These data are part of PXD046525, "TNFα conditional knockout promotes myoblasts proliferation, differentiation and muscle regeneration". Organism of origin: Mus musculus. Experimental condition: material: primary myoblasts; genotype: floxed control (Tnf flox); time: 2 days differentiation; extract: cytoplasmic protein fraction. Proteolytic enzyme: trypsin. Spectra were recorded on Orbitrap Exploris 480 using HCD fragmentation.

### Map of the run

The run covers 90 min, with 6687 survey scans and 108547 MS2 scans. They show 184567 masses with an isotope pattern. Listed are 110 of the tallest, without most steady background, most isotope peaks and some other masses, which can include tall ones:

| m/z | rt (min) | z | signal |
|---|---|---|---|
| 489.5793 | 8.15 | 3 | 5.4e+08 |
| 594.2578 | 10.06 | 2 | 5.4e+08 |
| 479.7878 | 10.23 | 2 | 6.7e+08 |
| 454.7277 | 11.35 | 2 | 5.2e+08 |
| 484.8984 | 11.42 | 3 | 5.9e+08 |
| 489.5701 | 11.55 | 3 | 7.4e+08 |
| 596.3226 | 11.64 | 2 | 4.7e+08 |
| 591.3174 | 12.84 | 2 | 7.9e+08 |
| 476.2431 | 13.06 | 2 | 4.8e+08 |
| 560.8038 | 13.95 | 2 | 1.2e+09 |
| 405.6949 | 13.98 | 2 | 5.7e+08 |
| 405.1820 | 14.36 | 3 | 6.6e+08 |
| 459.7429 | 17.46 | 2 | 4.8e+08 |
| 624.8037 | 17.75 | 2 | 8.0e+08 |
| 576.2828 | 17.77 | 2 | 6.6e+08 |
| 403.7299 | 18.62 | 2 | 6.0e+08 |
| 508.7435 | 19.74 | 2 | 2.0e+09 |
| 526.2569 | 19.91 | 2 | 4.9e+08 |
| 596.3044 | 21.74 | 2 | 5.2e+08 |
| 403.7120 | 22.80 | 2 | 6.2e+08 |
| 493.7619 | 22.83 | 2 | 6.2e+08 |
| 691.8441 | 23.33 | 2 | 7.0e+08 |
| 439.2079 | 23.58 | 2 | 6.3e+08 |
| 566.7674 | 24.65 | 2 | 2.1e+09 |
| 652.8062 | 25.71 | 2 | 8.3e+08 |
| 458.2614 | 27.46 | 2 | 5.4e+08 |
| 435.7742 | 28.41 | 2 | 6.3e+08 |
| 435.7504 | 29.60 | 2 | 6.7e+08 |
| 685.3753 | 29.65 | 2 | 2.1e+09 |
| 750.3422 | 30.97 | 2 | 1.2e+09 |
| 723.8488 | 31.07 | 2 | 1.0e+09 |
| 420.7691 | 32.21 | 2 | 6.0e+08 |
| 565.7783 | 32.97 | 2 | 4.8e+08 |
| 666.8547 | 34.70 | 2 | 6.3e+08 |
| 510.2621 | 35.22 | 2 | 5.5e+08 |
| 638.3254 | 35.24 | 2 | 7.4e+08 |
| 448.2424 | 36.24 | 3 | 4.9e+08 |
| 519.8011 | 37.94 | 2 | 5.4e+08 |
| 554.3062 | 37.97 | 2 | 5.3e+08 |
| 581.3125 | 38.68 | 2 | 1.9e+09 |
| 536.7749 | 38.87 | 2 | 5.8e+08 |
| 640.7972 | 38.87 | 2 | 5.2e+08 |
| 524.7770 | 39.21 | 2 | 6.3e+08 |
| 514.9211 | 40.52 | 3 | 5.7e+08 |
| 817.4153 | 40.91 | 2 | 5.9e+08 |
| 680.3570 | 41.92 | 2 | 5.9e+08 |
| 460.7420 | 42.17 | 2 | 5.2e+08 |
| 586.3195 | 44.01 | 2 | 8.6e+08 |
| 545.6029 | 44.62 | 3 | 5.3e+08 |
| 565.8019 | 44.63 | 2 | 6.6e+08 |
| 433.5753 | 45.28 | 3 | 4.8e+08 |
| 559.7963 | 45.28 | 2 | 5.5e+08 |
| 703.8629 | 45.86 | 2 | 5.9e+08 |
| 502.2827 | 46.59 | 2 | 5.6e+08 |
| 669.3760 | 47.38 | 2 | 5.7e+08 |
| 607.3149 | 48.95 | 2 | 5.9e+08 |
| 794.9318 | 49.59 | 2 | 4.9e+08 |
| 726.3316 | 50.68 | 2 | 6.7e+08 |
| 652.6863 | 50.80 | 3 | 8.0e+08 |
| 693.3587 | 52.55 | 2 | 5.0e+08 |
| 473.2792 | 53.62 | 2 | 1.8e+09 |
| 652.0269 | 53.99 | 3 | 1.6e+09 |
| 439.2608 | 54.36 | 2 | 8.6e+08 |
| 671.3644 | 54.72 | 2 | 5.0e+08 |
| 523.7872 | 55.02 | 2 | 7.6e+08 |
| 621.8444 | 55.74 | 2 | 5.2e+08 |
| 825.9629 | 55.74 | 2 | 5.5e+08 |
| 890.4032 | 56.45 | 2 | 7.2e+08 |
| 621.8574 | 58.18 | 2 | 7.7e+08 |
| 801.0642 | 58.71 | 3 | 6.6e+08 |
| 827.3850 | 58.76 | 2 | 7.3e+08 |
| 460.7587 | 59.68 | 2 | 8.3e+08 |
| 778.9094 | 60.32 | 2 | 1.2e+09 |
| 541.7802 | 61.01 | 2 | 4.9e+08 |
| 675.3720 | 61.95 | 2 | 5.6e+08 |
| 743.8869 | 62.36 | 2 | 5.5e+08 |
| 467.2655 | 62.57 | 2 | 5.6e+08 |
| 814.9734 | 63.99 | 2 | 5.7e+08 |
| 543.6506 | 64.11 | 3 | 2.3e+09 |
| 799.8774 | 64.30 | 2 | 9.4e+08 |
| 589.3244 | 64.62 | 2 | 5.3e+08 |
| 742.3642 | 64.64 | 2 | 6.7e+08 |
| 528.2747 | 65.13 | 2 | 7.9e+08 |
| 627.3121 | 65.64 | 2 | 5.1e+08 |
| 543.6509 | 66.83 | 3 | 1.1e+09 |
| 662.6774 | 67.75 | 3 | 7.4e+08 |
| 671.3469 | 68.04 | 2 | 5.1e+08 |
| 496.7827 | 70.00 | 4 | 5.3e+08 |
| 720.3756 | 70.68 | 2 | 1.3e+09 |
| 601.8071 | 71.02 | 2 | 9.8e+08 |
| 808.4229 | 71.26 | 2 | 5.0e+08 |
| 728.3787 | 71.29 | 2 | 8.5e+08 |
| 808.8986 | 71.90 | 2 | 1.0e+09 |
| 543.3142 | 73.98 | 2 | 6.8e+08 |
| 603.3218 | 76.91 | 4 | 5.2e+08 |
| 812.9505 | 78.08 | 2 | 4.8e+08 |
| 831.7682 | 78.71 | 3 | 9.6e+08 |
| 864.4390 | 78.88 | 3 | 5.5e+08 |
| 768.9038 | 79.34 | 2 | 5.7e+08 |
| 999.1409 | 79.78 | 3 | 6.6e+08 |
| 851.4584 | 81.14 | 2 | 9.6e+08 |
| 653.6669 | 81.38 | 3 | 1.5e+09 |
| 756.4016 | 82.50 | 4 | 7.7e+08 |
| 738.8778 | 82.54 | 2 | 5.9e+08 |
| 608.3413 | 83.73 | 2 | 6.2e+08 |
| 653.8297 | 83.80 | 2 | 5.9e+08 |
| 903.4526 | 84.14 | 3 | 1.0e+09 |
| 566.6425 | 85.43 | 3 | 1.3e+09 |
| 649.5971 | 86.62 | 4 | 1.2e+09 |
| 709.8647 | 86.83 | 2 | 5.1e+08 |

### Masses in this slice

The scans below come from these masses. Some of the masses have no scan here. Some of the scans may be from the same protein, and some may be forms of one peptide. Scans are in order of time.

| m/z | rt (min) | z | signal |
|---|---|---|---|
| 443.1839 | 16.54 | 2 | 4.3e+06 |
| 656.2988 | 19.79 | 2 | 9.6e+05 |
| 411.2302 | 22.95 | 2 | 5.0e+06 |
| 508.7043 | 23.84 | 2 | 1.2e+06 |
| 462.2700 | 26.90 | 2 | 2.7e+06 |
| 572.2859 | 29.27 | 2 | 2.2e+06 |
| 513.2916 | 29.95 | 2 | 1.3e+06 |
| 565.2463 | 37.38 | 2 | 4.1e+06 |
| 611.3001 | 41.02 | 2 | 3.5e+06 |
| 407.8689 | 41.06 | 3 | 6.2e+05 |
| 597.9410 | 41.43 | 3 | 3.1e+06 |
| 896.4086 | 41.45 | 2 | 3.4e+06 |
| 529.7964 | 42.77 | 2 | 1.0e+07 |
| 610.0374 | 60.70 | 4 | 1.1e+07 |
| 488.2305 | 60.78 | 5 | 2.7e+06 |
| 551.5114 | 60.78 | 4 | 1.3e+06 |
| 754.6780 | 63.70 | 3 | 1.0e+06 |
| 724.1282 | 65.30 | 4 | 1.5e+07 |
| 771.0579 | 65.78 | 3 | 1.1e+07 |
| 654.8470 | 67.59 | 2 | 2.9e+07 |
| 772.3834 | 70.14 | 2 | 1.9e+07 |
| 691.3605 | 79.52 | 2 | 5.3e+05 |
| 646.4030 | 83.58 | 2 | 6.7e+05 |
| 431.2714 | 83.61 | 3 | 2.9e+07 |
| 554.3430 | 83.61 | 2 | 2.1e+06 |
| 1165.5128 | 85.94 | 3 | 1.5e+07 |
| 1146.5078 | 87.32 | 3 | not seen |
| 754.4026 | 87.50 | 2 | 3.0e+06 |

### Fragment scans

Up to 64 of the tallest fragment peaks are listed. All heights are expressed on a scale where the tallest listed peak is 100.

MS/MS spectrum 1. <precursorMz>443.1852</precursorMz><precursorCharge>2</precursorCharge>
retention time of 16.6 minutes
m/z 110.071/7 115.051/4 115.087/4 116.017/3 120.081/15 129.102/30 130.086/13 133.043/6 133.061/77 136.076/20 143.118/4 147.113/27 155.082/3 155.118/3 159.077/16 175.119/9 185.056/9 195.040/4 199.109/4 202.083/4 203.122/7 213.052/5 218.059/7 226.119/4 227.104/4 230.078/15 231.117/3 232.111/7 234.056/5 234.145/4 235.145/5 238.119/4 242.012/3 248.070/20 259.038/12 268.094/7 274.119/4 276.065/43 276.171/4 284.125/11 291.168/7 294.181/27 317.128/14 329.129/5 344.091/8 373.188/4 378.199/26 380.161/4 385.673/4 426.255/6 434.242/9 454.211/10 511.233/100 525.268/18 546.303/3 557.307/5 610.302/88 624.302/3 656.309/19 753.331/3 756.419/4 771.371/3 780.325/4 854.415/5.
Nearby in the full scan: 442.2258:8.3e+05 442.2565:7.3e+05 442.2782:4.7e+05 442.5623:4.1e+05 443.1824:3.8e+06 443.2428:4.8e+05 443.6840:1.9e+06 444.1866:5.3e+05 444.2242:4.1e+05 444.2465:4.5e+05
Best match: DC[Carbamidomethyl]VGC[Carbamidomethyl]FK (99%)
Source protein: ERO1-like protein alpha (Ero1a, Q8R180)
Fragment annotation: 120.08 is immonium F, 129.10 is y1-H2O, 130.09 is y1-NH3, 133.04 is immonium C(cam), 147.11 is y1, 218.06 is GC[Carbamidomethyl] internal, 248.07 is a2, 276.07 is b2, 276.17 is y2-H2O, 294.18 is y2, 317.13 is C[Carbamidomethyl]VG internal, 385.67 is y6++, 454.21 is y3, 511.23 is y4, 610.30 is y5

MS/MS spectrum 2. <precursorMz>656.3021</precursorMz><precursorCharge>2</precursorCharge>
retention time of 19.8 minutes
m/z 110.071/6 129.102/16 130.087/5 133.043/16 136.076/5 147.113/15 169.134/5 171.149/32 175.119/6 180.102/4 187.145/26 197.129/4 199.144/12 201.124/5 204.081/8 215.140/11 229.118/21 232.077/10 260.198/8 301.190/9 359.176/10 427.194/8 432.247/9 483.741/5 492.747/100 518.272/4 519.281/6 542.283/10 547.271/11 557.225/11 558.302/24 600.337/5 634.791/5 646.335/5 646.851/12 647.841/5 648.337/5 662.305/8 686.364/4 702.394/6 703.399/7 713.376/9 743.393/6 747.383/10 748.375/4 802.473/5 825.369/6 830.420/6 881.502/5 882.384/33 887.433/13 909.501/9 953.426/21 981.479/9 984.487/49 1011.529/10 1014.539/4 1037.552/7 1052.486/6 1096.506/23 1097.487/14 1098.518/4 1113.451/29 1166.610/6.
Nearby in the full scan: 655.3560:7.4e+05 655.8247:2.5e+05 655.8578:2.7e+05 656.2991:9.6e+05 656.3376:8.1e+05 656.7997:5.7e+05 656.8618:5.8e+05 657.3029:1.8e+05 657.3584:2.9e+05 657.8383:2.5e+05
Best match: VVC[Carbamidomethyl]AGYDN[Deamidated]GDIK (99%)
Source protein: Dynein axonemal assembly factor 10 (Dnaaf10, Q8BGF3)
Fragment annotation: 129.10 is y1-H2O, 130.09 is y1-NH3, 133.04 is immonium C(cam), 136.08 is immonium Y, 147.11 is y1, 171.15 is a2, 199.14 is b2, 260.20 is y2, 359.18 is b3, 432.25 is y4, 547.27 is y5, 557.23 is y10++, 662.31 is y6, 825.37 is y7, 882.38 is y8, 953.43 is y9, 1113.45 is y10

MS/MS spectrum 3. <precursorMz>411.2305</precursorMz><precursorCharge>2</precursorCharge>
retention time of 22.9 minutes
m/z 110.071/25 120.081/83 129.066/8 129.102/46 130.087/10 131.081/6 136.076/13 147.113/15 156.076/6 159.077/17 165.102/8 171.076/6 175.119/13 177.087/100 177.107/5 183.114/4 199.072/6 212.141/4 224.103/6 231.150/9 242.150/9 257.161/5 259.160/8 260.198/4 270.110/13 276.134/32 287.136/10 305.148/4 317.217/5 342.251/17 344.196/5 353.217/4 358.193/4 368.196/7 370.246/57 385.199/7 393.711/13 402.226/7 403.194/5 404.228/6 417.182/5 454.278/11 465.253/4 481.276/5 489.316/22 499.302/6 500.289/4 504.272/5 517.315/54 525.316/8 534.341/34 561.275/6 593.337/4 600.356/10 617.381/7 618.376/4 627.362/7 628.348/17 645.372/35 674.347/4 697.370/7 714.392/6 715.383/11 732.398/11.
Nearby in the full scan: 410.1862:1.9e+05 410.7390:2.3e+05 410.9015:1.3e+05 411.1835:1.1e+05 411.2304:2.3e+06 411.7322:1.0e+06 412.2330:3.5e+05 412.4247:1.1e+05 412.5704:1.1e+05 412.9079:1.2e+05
Best match: KAGIFQSA (98%)
Source protein: Cytochrome c oxidase subunit 6C (Cox6c, Q9CPQ1)
Fragment annotation: 120.08 is immonium F, 129.07 is AG internal, 159.08 is y2-H2O, 177.09 is y2, 183.11 is b2-NH3, 242.15 is AGI internal, 257.16 is b3, 259.16 is b5++, 276.13 is FQ internal, 287.14 is y3-H2O, 305.15 is y3, 342.25 is a4, 353.22 is b4-NH3, 358.19 is b7-NH3++, 370.25 is b4, 402.23 is precursor-H2O++, 489.32 is a5, 499.30 is b5-H2O, 500.29 is b5-NH3, 517.32 is b5, 617.38 is a6, 627.36 is b6-H2O, 628.35 is b6-NH3, 645.37 is b6, 714.39 is b7-H2O, 715.38 is b7-NH3, 732.40 is b7

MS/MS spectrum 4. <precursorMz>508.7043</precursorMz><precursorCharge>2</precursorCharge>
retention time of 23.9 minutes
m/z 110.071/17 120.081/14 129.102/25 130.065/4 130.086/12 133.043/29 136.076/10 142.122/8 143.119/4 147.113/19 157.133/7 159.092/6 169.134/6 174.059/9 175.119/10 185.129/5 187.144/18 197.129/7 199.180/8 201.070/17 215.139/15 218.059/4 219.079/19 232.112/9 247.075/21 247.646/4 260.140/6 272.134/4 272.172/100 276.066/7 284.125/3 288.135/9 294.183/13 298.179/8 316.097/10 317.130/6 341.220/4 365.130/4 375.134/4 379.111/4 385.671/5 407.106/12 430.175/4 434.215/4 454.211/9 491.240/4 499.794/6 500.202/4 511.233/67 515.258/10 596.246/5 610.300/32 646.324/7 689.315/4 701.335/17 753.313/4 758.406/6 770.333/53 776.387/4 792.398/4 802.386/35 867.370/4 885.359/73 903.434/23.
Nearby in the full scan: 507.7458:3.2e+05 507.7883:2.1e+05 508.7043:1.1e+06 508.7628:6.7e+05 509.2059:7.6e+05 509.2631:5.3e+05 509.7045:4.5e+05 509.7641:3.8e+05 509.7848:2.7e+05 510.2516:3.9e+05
Against scan 1, this peptide measures about 131.04 Da heavier. Shared peaks include that scan's y1, y2, y3, y4, y5 and y6++. Shifted by that mass: scan 1's b2 to 407.11 (b3 here).
Best match: MDC[Carbamidomethyl]VGC[Carbamidomethyl]FK (99%)
Source protein: ERO1-like protein alpha (Ero1a, Q8R180)
Fragment annotation: 120.08 is immonium F, 129.10 is y1-H2O, 130.09 is y1-NH3, 133.04 is immonium C(cam), 147.11 is y1, 218.06 is GC[Carbamidomethyl] internal, 219.08 is a2, 247.08 is b2, 276.07 is DC[Carbamidomethyl] internal, 294.18 is y2, 317.13 is C[Carbamidomethyl]VG internal, 365.13 is GC[Carbamidomethyl]F internal, 375.13 is DC[Carbamidomethyl]V internal, 379.11 is a3, 385.67 is y6++, 407.11 is b3, 454.21 is y3, 511.23 is y4, 610.30 is y5, 753.31 is y6-NH3, 770.33 is y6, 885.36 is y7

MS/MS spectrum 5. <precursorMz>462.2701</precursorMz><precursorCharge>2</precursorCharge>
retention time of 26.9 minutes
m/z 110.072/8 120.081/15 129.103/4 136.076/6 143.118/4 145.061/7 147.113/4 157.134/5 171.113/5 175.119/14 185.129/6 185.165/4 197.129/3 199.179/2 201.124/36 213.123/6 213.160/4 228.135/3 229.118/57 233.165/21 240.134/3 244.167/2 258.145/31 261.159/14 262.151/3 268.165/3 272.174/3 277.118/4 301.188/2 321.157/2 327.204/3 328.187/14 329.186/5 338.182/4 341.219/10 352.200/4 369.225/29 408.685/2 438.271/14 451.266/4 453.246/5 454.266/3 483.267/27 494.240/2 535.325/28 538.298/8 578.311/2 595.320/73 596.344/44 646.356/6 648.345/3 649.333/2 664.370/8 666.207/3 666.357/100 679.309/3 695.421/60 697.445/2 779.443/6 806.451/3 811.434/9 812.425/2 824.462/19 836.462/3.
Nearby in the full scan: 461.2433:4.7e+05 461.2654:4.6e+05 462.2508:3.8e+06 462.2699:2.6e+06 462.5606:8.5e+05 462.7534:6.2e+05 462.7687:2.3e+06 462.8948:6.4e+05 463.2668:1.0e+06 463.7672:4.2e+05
Best match: VEVLNPPR (99%)
Source protein: Ubiquitin-like domain-containing CTD phosphatase 1 (Ublcp1, Q8BGR9)
Fragment annotation: 175.12 is y1, 201.12 is a2, 229.12 is b2, 272.17 is y2, 327.20 is VLN internal, 328.19 is b3, 352.20 is y3-NH3, 369.23 is y3, 483.27 is y4, 695.42 is y6, 806.45 is y7-H2O, 824.46 is y7
Another precursor seems to contribute: IFEPPPPK (2+), giving 147.11 is y1, 244.17 is y2, 261.16 is b2, 341.22 is y3, 438.27 is y4, 535.33 is y5, 664.37 is y6, 811.43 is y7

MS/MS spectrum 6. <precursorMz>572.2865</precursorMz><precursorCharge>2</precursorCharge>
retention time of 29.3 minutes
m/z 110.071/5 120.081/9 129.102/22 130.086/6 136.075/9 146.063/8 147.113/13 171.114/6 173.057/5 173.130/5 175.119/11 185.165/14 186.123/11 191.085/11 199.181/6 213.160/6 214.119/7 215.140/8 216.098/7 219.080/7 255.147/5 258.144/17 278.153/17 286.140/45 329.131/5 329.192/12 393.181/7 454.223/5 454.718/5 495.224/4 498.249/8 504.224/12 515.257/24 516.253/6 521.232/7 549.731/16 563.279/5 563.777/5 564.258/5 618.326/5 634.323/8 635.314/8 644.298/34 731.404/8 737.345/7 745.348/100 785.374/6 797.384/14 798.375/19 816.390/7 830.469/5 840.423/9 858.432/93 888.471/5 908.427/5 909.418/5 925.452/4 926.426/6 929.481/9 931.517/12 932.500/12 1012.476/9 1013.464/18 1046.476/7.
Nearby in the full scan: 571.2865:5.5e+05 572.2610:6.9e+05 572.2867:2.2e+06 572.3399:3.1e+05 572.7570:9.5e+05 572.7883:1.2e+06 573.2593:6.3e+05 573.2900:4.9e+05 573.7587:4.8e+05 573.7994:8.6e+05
Best match: DGILTEGEGPR (99%)
Source protein: ERO1-like protein alpha (Ero1a, Q8R180)
Fragment annotation: 171.11 is GI internal, 173.06 is b2, 175.12 is y1, 215.14 is LT internal, 255.15 is y2-NH3, 258.14 is a3, 286.14 is b3, 329.19 is y3, 515.26 is y5, 563.28 is precursor-H2O++, 563.78 is precursor-NH3++, 644.30 is y6, 745.35 is y7, 840.42 is y8-H2O, 858.43 is y8

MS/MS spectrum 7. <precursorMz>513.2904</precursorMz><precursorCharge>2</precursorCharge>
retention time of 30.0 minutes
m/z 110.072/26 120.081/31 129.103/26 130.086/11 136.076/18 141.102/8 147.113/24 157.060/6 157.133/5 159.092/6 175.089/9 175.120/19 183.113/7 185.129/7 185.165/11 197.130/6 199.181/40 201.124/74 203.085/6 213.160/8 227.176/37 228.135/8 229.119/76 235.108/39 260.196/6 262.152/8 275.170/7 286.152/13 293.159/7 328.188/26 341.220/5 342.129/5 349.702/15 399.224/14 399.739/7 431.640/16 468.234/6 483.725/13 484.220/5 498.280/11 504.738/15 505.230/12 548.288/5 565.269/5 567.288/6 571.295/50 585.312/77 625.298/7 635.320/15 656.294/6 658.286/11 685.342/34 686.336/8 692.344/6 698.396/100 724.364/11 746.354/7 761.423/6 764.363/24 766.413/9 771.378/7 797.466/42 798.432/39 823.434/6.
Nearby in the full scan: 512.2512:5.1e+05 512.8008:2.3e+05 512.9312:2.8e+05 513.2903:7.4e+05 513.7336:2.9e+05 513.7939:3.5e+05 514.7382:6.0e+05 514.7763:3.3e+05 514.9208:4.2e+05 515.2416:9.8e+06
Best match: DLVLSVHSR (98%)
Source protein: Spliceosome associated factor 3, U4/U6 recycling protein (Sart3, Q9JLI8)
Fragment annotation: 110.07 is immonium H, 175.12 is y1, 185.17 is LV-CO internal, 201.12 is a2, 213.16 is LV internal, 229.12 is b2, 262.15 is y2, 293.16 is y5++, 328.19 is b3, 349.70 is y6++, 498.28 is y4, 585.31 is y5, 698.40 is y6, 797.47 is y7
Another precursor seems to contribute: DFESC[Carbamidomethyl]LGAK (2+), giving 147.11 is y1, 275.17 is y3, 548.29 is y5, 635.32 is y6, 764.36 is y7

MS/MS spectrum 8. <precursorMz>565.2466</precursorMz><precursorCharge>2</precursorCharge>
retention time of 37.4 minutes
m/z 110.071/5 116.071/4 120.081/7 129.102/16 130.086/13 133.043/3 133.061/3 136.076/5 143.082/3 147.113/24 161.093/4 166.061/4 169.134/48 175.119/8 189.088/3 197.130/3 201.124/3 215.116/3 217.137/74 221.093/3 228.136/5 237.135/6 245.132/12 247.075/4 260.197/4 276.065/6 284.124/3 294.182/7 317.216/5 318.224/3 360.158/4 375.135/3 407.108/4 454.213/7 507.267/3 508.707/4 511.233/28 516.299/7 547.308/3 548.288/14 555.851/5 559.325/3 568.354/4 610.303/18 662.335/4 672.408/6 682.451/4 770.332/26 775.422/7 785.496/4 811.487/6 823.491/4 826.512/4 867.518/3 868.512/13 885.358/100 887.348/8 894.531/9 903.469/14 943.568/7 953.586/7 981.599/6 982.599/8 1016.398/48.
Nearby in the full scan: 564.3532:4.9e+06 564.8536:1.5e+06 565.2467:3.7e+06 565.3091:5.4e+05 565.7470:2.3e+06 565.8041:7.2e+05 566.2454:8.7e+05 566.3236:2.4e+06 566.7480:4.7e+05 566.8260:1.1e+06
Against scan 4, the neutral mass is about 113.08 Da heavier. Shared peaks include scan 4's y1, y2, y3, y4, y5, y6 and y7. Moved by the same mass: scan 4's b2 to 360.16 (b3 here).
Best match: IMDC[Carbamidomethyl]VGC[Carbamidomethyl]FK (99%)
Source protein: ERO1-like protein alpha (Ero1a, Q8R180)
Fragment annotation: 120.08 is immonium F, 129.10 is y1-H2O, 130.09 is y1-NH3, 133.04 is immonium C(cam), 147.11 is y1, 217.14 is a2, 245.13 is b2, 247.08 is MD internal, 276.07 is DC[Carbamidomethyl] internal, 294.18 is y2, 360.16 is b3, 375.14 is DC[Carbamidomethyl]V internal, 407.11 is MDC[Carbamidomethyl] internal, 454.21 is y3, 508.71 is y8++, 511.23 is y4, 610.30 is y5, 770.33 is y6, 885.36 is y7, 1016.40 is y8

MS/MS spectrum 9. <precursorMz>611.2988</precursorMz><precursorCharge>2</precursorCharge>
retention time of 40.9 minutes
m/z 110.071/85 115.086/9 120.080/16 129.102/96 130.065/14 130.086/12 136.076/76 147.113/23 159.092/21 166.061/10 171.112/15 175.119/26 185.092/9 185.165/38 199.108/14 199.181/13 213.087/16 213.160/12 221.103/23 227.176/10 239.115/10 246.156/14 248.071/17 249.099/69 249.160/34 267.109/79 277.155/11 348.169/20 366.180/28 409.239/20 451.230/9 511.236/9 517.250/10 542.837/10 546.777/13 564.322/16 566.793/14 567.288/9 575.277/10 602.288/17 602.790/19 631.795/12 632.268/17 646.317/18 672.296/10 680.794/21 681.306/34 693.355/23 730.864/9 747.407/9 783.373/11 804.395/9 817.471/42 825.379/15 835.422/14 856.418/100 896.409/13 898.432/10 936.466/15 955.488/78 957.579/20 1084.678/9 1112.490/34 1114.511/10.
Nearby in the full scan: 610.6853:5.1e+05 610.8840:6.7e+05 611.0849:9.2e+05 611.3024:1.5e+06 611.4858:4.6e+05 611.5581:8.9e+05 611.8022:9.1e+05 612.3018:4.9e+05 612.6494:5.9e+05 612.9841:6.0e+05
Best match: EHVYELFER (99%)
Source protein: Spliceosome associated factor 3, U4/U6 recycling protein (Sart3, Q9JLI8)
Fragment annotation: 110.07 is immonium H, 120.08 is immonium F, 136.08 is immonium Y, 175.12 is y1, 239.12 is a2, 249.10 is b2-H2O, 267.11 is b2, 348.17 is b3-H2O, 366.18 is b3, 451.23 is y3, 511.24 is b4-H2O, 546.78 is y8++, 602.29 is precursor-H2O++, 602.79 is precursor-NH3++, 693.36 is y5, 856.42 is y6, 955.49 is y7

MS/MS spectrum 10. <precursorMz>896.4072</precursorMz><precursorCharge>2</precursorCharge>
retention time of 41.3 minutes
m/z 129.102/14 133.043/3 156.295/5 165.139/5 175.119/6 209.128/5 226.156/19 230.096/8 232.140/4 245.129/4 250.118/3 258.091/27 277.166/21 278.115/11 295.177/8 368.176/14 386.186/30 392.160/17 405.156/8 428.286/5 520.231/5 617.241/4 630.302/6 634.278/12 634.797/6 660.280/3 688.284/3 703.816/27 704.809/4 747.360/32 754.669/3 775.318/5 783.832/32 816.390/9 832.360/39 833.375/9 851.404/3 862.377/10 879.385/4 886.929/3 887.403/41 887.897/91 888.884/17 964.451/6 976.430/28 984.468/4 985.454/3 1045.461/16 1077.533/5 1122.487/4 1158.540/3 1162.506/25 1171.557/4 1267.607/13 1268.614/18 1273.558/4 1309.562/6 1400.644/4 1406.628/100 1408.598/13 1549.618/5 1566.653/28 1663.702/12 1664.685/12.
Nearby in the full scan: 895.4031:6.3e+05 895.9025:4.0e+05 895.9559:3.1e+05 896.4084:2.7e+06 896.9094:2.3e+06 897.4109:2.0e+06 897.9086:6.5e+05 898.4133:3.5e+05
Best match: KPC[Carbamidomethyl]PFWNDINQC[Carbamidomethyl]GR (99%)
Source protein: ERO1-like protein alpha (Ero1a, Q8R180)
Fragment annotation: 133.04 is immonium C(cam), 175.12 is y1, 209.13 is b2-NH3, 226.16 is b2, 230.10 is PC[Carbamidomethyl]-CO internal, 232.14 is y2, 245.13 is PF internal, 258.09 is PC[Carbamidomethyl] internal, 368.18 is b3-H2O, 386.19 is b3, 520.23 is y4, 617.24 is y5-NH3, 630.30 is b5, 634.28 is y5, 660.28 is PFWND internal, 703.82 is y11++, 747.36 is y6, 775.32 is y12-NH3++, 783.83 is y12++, 816.39 is b6, 832.36 is y13++, 862.38 is y7, 887.40 is precursor-H2O++, 887.90 is precursor-NH3++, 976.43 is y8, 1045.46 is b8, 1158.54 is b9, 1162.51 is y9, 1309.56 is y10, 1400.64 is b11, 1406.63 is y11, 1549.62 is y12-NH3, 1566.65 is y12, 1663.70 is y13

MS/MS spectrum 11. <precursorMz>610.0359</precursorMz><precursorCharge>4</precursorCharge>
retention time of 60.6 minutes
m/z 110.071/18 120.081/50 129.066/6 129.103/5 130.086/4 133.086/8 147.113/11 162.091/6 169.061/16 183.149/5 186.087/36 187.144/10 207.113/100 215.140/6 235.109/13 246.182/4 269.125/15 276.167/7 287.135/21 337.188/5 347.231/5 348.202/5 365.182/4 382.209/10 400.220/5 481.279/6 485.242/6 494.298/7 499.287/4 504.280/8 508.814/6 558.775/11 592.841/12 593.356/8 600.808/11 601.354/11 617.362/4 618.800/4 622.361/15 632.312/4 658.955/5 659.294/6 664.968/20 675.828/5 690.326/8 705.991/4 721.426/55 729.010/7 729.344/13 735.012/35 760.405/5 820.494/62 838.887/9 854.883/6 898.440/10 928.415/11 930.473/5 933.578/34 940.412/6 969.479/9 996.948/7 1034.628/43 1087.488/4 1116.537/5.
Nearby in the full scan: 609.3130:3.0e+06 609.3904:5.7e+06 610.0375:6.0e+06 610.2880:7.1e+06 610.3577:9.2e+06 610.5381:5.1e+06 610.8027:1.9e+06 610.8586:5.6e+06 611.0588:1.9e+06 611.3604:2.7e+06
Best match: SFPLHFDENSFFAGDKNEAHK (99%)
Source protein: ERO1-like protein alpha (Ero1a, Q8R180)
Fragment annotation: 110.07 is immonium H, 120.08 is immonium F, 129.10 is y1-H2O, 130.09 is y1-NH3, 147.11 is y1, 162.09 is y4+++, 207.11 is a2, 235.11 is b2, 348.20 is PLH internal, 485.24 is y9++, 558.78 is y10++, 632.31 is y11++, 664.97 is y17+++, 675.83 is y12++, 735.01 is y19+++, 854.88 is y15++, 898.44 is y8, 928.42 is y16++, 969.48 is y9, 996.95 is y17++, 1087.49 is b9, 1116.54 is y10
Another precursor seems to contribute: GQTLVVQFTVK (2+), giving 186.09 is b2, 246.18 is y2, 287.14 is b3, 347.23 is y3, 400.22 is b4, 494.30 is y4, 499.29 is b5, 622.36 is y5, 721.43 is y6, 820.49 is y7, 933.58 is y8, 1034.63 is y9

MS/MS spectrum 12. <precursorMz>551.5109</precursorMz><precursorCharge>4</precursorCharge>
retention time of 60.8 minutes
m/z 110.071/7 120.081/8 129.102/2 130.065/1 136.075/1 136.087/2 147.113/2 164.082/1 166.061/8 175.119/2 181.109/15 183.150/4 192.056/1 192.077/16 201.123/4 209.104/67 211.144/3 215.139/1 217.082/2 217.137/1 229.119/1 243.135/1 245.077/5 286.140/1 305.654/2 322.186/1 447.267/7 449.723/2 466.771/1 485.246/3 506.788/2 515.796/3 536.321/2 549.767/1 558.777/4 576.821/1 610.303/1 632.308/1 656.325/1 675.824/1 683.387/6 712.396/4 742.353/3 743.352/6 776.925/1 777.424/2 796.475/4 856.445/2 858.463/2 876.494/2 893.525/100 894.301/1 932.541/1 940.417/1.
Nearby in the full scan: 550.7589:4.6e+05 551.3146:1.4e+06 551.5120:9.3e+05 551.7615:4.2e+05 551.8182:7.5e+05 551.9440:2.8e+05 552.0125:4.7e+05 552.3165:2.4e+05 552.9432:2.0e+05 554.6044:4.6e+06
Against scan 11, the neutral mass is about 234.10 Da lighter. Recurring here: that scan's y1, y9++, y10++, y11++ and y12++.
Best match: PLHFDENSFFAGDKNEAHK (90%)
Source protein: ERO1-like protein alpha (Ero1a, Q8R180)
Fragment annotation: 110.07 is immonium H, 120.08 is immonium F, 129.10 is y1-H2O, 147.11 is y1, 183.15 is a2, 211.14 is b2, 305.65 is b5++, 449.72 is y8++, 485.25 is y9++, 549.77 is y10-H2O++, 558.78 is y10++, 610.30 is b5, 632.31 is y11++, 675.82 is y12++, 940.42 is b8

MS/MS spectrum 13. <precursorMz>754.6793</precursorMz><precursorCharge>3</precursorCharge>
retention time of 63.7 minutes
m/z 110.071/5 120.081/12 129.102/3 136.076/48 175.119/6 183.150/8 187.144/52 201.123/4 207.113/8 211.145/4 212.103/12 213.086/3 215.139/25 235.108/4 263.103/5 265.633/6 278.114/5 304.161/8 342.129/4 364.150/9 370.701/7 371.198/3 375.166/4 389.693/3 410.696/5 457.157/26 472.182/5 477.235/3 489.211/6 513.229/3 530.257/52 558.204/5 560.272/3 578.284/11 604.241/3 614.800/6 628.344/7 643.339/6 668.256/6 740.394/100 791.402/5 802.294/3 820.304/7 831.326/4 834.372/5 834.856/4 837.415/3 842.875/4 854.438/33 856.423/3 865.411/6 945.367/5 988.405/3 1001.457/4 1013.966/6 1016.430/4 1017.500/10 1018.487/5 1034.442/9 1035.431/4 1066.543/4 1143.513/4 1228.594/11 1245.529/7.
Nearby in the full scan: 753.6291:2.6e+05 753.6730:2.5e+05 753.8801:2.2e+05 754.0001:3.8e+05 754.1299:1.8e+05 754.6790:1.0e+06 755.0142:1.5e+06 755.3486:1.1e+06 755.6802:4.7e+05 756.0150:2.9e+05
Best match: TIFDTPDEDPNYNPLPEER (99%)
Source protein: Derlin-2 (Derl2, Q8BNI4)
Fragment annotation: 120.08 is immonium F, 136.08 is immonium Y, 175.12 is y1, 183.15 is PL-CO internal, 187.14 is a2, 211.15 is PL internal, 212.10 is PN internal, 213.09 is PD internal, 215.14 is b2, 235.11 is FD-CO internal, 263.10 is FD internal, 265.63 is y4++, 278.11 is NY internal, 304.16 is y2, 342.13 is PDE internal, 364.15 is FDT internal, 370.70 is y6++, 375.17 is PNY internal, 457.16 is PDED internal, 477.24 is b4, 489.21 is PNYN internal, 513.23 is y4-NH3, 530.26 is y4, 560.27 is b5-H2O, 578.28 is b5, 614.80 is y10++, 643.34 is y5, 668.26 is PDEDPN internal, 740.39 is y6, 834.37 is y14-NH3++, 837.42 is y7-NH3, 842.88 is y14++, 854.44 is y7, 1016.43 is b9-H2O, 1017.50 is y8, 1034.44 is b9, 1228.59 is y10, 1245.53 is b11

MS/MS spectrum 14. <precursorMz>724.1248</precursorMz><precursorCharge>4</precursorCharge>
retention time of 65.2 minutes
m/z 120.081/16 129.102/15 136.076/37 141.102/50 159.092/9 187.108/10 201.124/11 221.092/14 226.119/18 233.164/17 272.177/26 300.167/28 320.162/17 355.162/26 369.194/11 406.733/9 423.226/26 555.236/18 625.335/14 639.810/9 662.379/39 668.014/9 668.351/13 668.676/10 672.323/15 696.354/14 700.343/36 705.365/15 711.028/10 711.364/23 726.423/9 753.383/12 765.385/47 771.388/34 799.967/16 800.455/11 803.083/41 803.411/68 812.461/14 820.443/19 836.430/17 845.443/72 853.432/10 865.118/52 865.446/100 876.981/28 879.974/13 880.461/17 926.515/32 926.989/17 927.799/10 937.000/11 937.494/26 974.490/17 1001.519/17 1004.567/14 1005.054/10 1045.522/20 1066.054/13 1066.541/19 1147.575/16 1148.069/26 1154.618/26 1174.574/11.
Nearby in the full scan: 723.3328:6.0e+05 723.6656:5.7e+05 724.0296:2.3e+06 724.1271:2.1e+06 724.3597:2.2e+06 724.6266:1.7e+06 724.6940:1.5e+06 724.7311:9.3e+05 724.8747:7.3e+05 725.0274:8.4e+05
Best match: IWSVIYEEN[Deamidated]C[Carbamidomethyl]FKPQTIQRPLASGR (50%) or IWSVIYEENC[Carbamidomethyl]FKPQTIQRPLASGR picked at isotope +1 (35%) or none of these (15%)
Source protein: ERO1-like protein alpha (Ero1a, Q8R180)
Fragment annotation (best match): 120.08 is immonium F, 136.08 is immonium Y, 159.09 is immonium W, 187.11 is SV internal, 226.12 is PQ internal, 272.18 is a2, 300.17 is b2, 369.19 is b3-H2O, 625.34 is y16+++, 662.38 is y12++, 668.35 is y17+++, 711.36 is y18+++, 726.42 is y13++, 765.39 is b18+++, 799.97 is y14++, 803.41 is y20+++, 836.43 is y21+++, 865.45 is y22+++, 879.97 is y15++, 937.49 is y16++, 1066.54 is y18++, 1147.58 is b18++, 1148.07 is y19++

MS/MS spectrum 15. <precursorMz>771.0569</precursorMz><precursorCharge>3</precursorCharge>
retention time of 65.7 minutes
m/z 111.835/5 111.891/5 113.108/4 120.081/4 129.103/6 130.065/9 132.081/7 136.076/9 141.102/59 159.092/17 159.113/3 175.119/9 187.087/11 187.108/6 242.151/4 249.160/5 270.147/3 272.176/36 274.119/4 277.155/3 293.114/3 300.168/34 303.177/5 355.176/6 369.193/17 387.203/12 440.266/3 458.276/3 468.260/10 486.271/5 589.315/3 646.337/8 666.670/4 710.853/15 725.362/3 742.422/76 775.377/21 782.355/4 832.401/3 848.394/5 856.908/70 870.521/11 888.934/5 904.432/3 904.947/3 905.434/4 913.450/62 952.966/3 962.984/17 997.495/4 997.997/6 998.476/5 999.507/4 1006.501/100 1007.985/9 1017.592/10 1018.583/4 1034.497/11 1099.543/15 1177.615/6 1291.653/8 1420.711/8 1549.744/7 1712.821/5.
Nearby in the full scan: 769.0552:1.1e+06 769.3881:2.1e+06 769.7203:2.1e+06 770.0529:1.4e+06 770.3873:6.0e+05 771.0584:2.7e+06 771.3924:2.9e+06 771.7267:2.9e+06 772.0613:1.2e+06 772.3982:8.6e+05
Best match: IWSVIYEENC[Carbamidomethyl]FKPQTIQR (99%)
Source protein: ERO1-like protein alpha (Ero1a, Q8R180)
Fragment annotation: 120.08 is immonium F, 136.08 is immonium Y, 159.09 is immonium W, 159.11 is SV-CO internal, 175.12 is y1, 187.11 is SV internal, 242.15 is IQ internal, 249.16 is IY-CO internal, 272.18 is a2, 274.12 is WS internal, 277.16 is IY internal, 293.11 is YE internal, 300.17 is b2, 303.18 is y2, 369.19 is b3-H2O, 387.20 is b3, 458.28 is a4, 468.26 is b4-H2O, 486.27 is b4, 589.32 is y9++, 646.34 is y10++, 710.85 is y11++, 742.42 is y6, 775.38 is y12++, 848.39 is y13-NH3++, 856.91 is y13++, 870.52 is y7, 888.93 is b14-H2O++, 913.45 is y14++, 962.98 is y15++, 997.50 is y16-H2O++, 998.00 is y16-NH3++, 1006.50 is y16++, 1017.59 is y8, 1099.54 is y17++, 1177.62 is y9, 1291.65 is y10, 1420.71 is y11, 1549.74 is y12, 1712.82 is y13

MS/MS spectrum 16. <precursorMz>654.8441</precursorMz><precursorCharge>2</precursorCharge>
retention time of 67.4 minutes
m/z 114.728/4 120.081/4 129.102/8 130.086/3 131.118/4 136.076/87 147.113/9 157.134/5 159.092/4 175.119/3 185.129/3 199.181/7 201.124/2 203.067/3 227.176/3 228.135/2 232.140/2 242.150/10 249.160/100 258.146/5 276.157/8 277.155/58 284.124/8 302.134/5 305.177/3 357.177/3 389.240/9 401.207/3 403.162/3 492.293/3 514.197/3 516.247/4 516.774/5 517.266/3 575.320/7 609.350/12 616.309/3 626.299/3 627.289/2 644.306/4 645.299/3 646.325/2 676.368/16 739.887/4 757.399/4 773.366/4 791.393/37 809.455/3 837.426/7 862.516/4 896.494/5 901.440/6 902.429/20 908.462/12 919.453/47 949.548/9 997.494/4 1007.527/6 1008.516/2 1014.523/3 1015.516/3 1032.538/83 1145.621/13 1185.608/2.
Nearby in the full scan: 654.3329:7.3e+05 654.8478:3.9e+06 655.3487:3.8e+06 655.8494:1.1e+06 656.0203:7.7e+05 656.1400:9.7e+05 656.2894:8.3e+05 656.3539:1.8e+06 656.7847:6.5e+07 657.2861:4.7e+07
Best match: YLLQDTWLEK (99%)
Source protein: ERO1-like protein alpha (Ero1a, Q8R180)
Fragment annotation: 129.10 is y1-H2O, 130.09 is y1-NH3, 136.08 is immonium Y, 147.11 is y1, 159.09 is immonium W, 199.18 is LL-CO internal, 227.18 is LL internal, 242.15 is LQ internal, 249.16 is a2, 258.15 is y2-H2O, 276.16 is y2, 277.16 is b2, 357.18 is LQD internal, 389.24 is y3, 403.16 is DTW internal, 516.25 is DTWL internal, 516.77 is y8++, 575.32 is y4, 676.37 is y5, 791.39 is y6, 901.44 is y7-H2O, 919.45 is y7, 1014.52 is y8-H2O, 1032.54 is y8, 1145.62 is y9

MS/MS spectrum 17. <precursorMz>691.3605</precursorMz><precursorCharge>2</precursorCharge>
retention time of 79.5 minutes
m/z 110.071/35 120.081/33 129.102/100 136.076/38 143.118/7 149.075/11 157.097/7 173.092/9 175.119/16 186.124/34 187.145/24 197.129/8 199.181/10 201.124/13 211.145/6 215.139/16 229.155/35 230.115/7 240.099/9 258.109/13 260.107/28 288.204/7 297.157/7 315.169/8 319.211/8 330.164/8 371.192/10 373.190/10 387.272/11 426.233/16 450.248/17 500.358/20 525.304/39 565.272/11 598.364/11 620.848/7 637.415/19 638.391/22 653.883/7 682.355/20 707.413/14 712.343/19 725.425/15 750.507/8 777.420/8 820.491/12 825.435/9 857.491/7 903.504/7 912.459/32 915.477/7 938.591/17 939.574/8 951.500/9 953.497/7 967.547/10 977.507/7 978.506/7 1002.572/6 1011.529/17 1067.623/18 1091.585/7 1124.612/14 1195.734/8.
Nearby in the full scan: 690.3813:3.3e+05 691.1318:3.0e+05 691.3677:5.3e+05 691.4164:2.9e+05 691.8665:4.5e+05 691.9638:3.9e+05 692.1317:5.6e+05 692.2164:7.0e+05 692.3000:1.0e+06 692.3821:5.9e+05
Best match: QEIVSLFN[Deamidated]AFGR (99%)
Source protein: ERO1-like protein alpha (Ero1a, Q8R180)
Fragment annotation: 120.08 is immonium F, 175.12 is y1, 230.12 is a2, 240.10 is b2-H2O, 258.11 is b2, 371.19 is b3, 450.25 is y4, 565.27 is y5, 682.36 is precursor-H2O++, 712.34 is y6, 825.44 is y7, 912.46 is y8, 1011.53 is y9, 1124.61 is y10

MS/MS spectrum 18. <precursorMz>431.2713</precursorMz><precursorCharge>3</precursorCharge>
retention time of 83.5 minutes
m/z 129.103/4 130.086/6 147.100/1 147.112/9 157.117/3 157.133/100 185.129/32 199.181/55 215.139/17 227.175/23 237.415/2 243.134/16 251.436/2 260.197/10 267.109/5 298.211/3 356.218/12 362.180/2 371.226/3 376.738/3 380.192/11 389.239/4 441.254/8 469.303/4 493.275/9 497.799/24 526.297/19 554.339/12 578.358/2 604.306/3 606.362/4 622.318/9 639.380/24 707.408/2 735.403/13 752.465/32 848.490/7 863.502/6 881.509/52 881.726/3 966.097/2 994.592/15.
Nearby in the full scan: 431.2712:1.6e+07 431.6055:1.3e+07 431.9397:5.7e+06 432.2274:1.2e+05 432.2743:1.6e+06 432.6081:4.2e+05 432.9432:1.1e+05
Best match: ALLLEILHEIK (99%)
Source protein: ERO1-like protein alpha (Ero1a, Q8R180)
Fragment annotation: 129.10 is y1-H2O, 130.09 is y1-NH3, 147.11 is y1, 157.13 is a2, 185.13 is b2, 199.18 is LL-CO internal, 215.14 is LE-CO internal, 227.18 is LL internal, 243.13 is LE internal, 260.20 is y2, 267.11 is HE internal, 298.21 is b3, 356.22 is LLE internal, 362.18 is LHE-H2O internal, 371.23 is y3-H2O, 376.74 is y6++, 380.19 is LHE internal, 389.24 is y3, 441.25 is y7++, 469.30 is LLLE internal, 493.28 is EILH internal, 497.80 is y8++, 526.30 is y4, 554.34 is y9++, 639.38 is y5, 752.47 is y6, 863.50 is y7-H2O, 881.51 is y7, 994.59 is y8

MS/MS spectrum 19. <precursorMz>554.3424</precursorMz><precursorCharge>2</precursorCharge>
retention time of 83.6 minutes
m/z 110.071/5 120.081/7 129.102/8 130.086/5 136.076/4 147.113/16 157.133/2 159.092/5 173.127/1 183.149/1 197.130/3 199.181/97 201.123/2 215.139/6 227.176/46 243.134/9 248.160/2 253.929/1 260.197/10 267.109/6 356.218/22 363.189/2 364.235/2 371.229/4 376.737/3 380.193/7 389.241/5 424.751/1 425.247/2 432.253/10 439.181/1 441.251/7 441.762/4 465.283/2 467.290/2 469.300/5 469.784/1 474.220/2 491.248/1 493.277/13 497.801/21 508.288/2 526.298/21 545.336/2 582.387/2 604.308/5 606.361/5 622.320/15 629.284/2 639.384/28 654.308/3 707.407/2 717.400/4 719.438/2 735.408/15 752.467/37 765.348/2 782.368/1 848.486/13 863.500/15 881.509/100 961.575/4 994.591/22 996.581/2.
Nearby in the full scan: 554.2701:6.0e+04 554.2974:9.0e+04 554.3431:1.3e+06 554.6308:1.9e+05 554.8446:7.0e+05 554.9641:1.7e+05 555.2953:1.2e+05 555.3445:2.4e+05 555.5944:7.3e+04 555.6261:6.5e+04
Compared with scan 18, this peptide measures about 184.12 Da lighter. The two peak together, so the shorter may have broken off the longer in the ion source. Recurring here: scan 18's y3, y4, y5, y6, y6++, y7, y8 and y8++.
Best match: LLEILHEIK (99%)
Source protein: ERO1-like protein alpha (Ero1a, Q8R180)
Fragment annotation: 110.07 is immonium H, 129.10 is y1-H2O, 130.09 is y1-NH3, 147.11 is y1, 199.18 is a2, 215.14 is LE-CO internal, 227.18 is b2, 243.13 is LE internal, 260.20 is y2, 267.11 is HE internal, 356.22 is b3, 364.24 is ILH internal, 371.23 is y3-H2O, 376.74 is y6++, 380.19 is LHE internal, 389.24 is y3, 424.75 is b7++, 432.25 is y7-H2O++, 469.30 is b4, 493.28 is EILH internal, 497.80 is y8++, 508.29 is y4-H2O, 526.30 is y4, 545.34 is precursor-H2O++, 582.39 is b5, 639.38 is y5, 752.47 is y6, 848.49 is b7, 863.50 is y7-H2O, 881.51 is y7, 961.58 is b8, 994.59 is y8

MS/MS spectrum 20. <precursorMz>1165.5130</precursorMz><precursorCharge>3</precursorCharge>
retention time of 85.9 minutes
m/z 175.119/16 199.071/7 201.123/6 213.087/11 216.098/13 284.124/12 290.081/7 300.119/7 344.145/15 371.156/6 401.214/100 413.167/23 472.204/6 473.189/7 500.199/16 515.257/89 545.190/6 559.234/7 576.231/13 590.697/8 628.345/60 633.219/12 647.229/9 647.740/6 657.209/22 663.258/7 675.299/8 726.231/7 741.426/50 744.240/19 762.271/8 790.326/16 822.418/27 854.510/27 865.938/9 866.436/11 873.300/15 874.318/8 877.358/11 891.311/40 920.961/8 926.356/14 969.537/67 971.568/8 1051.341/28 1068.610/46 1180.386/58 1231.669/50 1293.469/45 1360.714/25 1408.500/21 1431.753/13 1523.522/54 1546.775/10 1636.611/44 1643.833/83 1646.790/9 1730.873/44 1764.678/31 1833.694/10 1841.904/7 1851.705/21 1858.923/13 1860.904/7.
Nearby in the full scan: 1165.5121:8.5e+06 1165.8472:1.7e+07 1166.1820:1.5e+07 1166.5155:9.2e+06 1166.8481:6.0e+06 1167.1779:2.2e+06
Best match: HDDSSDSFC[Carbamidomethyl]EIDDIQSPDAEYVDLLLNPER (99%)
Source protein: ERO1-like protein alpha (Ero1a, Q8R180)
Fragment annotation: 175.12 is y1, 213.09 is PD internal, 216.10 is QS internal, 284.12 is PDA internal, 290.08 is C[Carbamidomethyl]E internal, 300.12 is SPD internal, 344.15 is IDD internal, 371.16 is SPDA internal, 401.21 is y3, 413.17 is PDAE internal, 472.20 is DDIQ internal, 473.19 is EIDD internal, 515.26 is y4, 576.23 is PDAEY internal, 590.70 is b10++, 628.35 is y5, 657.21 is b6, 675.30 is PDAEYV internal, 726.23 is b7-H2O, 741.43 is y6, 744.24 is b7, 762.27 is b13++, 822.42 is y14++, 854.51 is y7, 865.94 is y15++, 866.44 is y15++ M+1, 873.30 is b8-H2O, 874.32 is b15-NH3++, 891.31 is b8, 920.96 is y16-H2O++, 926.36 is b16++, 969.54 is y8, 1051.34 is b9, 1068.61 is y9, 1180.39 is b10, 1231.67 is y10, 1293.47 is b11, 1360.71 is y11, 1408.50 is b12, 1431.75 is y12, 1523.52 is b13, 1546.78 is y13, 1636.61 is b14, 1643.83 is y14, 1730.87 is y15, 1764.68 is b15, 1833.69 is b16-H2O, 1841.90 is y16-NH3, 1851.71 is b16, 1858.92 is y16

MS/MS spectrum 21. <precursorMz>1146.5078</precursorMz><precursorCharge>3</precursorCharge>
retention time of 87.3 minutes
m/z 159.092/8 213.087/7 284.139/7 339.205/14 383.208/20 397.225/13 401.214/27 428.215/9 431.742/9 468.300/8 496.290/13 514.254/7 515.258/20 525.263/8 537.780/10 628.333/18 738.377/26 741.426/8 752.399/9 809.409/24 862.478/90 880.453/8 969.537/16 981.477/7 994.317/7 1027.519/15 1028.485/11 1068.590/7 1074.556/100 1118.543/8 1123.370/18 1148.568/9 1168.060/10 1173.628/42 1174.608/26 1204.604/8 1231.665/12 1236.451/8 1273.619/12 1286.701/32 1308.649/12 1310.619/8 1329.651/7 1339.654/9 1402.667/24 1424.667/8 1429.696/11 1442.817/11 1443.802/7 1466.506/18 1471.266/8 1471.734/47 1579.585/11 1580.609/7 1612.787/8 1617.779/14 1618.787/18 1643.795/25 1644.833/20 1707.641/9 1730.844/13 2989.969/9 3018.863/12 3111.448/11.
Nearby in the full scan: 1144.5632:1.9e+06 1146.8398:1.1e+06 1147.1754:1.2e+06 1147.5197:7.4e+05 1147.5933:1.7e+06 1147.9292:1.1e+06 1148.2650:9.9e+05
Compared with scan 20, this peptide measures about 57.02 Da lighter. Recurring here: scan 20's y3, y4, y5, y6, y8, y9, y10 and y15. Shifted by that mass: that scan's b9 to 994.32, b10 to 1123.37, b11 to 1236.45, b13 to 1466.51, b14 to 1579.59.
Best match: HDDSSDSFCEIDDIQSPDAEYVDLLLNPER (90%)
Source protein: ERO1-like protein alpha (Ero1a, Q8R180)
Fragment annotation: 383.21 is y3-H2O, 401.21 is y3, 515.26 is y4, 628.33 is y5, 741.43 is y6, 969.54 is y8, 994.32 is b9, 1068.59 is y9, 1123.37 is b10, 1231.67 is y10, 1236.45 is b11, 1466.51 is b13, 1579.59 is b14, 1643.80 is y14, 1707.64 is b15, 1730.84 is y15

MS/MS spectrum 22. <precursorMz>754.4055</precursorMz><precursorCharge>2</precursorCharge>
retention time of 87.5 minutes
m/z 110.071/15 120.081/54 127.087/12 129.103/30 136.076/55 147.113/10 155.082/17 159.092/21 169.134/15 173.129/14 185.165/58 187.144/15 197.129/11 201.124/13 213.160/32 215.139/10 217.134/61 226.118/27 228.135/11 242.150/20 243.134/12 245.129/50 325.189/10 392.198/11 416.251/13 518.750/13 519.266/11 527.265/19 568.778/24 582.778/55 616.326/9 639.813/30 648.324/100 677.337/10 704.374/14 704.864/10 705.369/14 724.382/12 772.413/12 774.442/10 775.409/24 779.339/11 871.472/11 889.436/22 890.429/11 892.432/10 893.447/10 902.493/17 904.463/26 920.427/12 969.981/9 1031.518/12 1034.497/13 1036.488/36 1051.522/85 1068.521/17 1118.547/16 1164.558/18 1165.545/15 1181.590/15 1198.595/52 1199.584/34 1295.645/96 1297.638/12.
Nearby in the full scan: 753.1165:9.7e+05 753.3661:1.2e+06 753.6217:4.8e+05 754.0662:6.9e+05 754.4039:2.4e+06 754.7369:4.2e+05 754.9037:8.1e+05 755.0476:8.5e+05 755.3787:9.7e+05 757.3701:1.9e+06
Best match: VLPFFERPDFQL (99%)
Source protein: ERO1-like protein alpha (Ero1a, Q8R180)
Fragment annotation: 120.08 is immonium F, 185.17 is a2, 213.16 is b2, 242.15 is y2-H2O, 243.13 is y2-NH3, 392.20 is PFF internal, 639.81 is y10-NH3++, 648.32 is y10++, 677.34 is PFFER internal, 704.86 is y11++, 705.37 is y11++ M+1, 775.41 is y6, 871.47 is b7-H2O, 904.46 is y7, 1034.50 is y8-NH3, 1051.52 is y8, 1198.60 is y9, 1295.65 is y10

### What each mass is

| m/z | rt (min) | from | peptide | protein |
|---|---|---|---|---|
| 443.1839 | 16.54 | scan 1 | DC[Carbamidomethyl]VGC[Carbamidomethyl]FK | Ero1a |
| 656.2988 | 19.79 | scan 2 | VVC[Carbamidomethyl]AGYDN[Deamidated]GDIK | Dnaaf10 |
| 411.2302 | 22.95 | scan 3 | KAGIFQSA | Cox6c |
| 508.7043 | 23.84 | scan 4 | MDC[Carbamidomethyl]VGC[Carbamidomethyl]FK | Ero1a |
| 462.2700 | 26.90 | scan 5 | VEVLNPPR | Ublcp1 |
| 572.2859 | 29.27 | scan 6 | DGILTEGEGPR | Ero1a |
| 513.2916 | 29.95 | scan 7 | DLVLSVHSR | Sart3 |
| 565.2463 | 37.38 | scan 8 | IMDC[Carbamidomethyl]VGC[Carbamidomethyl]FK | Ero1a |
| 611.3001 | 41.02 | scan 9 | EHVYELFER | Sart3 |
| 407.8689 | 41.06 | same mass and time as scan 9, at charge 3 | EHVYELFER | Sart3 |
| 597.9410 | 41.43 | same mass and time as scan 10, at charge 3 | KPC[Carbamidomethyl]PFWNDINQC[Carbamidomethyl]GR | Ero1a |
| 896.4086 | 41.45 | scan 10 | KPC[Carbamidomethyl]PFWNDINQC[Carbamidomethyl]GR | Ero1a |
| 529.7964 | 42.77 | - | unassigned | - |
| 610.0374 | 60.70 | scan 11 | SFPLHFDENSFFAGDKNEAHK | Ero1a |
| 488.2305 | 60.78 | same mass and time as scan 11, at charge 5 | SFPLHFDENSFFAGDKNEAHK | Ero1a |
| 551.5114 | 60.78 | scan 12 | PLHFDENSFFAGDKNEAHK | Ero1a |
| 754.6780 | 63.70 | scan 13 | TIFDTPDEDPNYNPLPEER | Derl2 |
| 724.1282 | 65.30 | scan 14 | IWSVIYEEN[Deamidated]C[Carbamidomethyl]FKPQTIQRPLASGR (uncertain) | Ero1a |
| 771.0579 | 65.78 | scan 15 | IWSVIYEENC[Carbamidomethyl]FKPQTIQR | Ero1a |
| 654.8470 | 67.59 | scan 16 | YLLQDTWLEK | Ero1a |
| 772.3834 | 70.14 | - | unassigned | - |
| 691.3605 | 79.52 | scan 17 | QEIVSLFN[Deamidated]AFGR | Ero1a |
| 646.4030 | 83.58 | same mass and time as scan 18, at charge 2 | ALLLEILHEIK | Ero1a |
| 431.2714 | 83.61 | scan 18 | ALLLEILHEIK | Ero1a |
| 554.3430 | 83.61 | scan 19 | LLEILHEIK | Ero1a |
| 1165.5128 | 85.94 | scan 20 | HDDSSDSFC[Carbamidomethyl]EIDDIQSPDAEYVDLLLNPER | Ero1a |
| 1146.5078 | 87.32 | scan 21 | HDDSSDSFCEIDDIQSPDAEYVDLLLNPER | Ero1a |
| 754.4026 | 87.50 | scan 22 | VLPFFERPDFQL | Ero1a |

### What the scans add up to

- Scans 1, 4, 6, 8, 10, 11, 12, 14, 15, 16, 17, 18, 19, 20, 21 and 22: 15 peptides of ERO1-like protein alpha (Ero1a, Q8R180). These scans cover residues 83-96, 157-186, 198-221, 262-271, 285-295, 314-325, 338-369, 384-392 and 434-445 of its 464 residues.
- Scans 7 and 9: 2 peptides of Spliceosome associated factor 3, U4/U6 recycling protein (Sart3, Q9JLI8). These scans cover residues 168-176 and 363-371 of its 962 residues.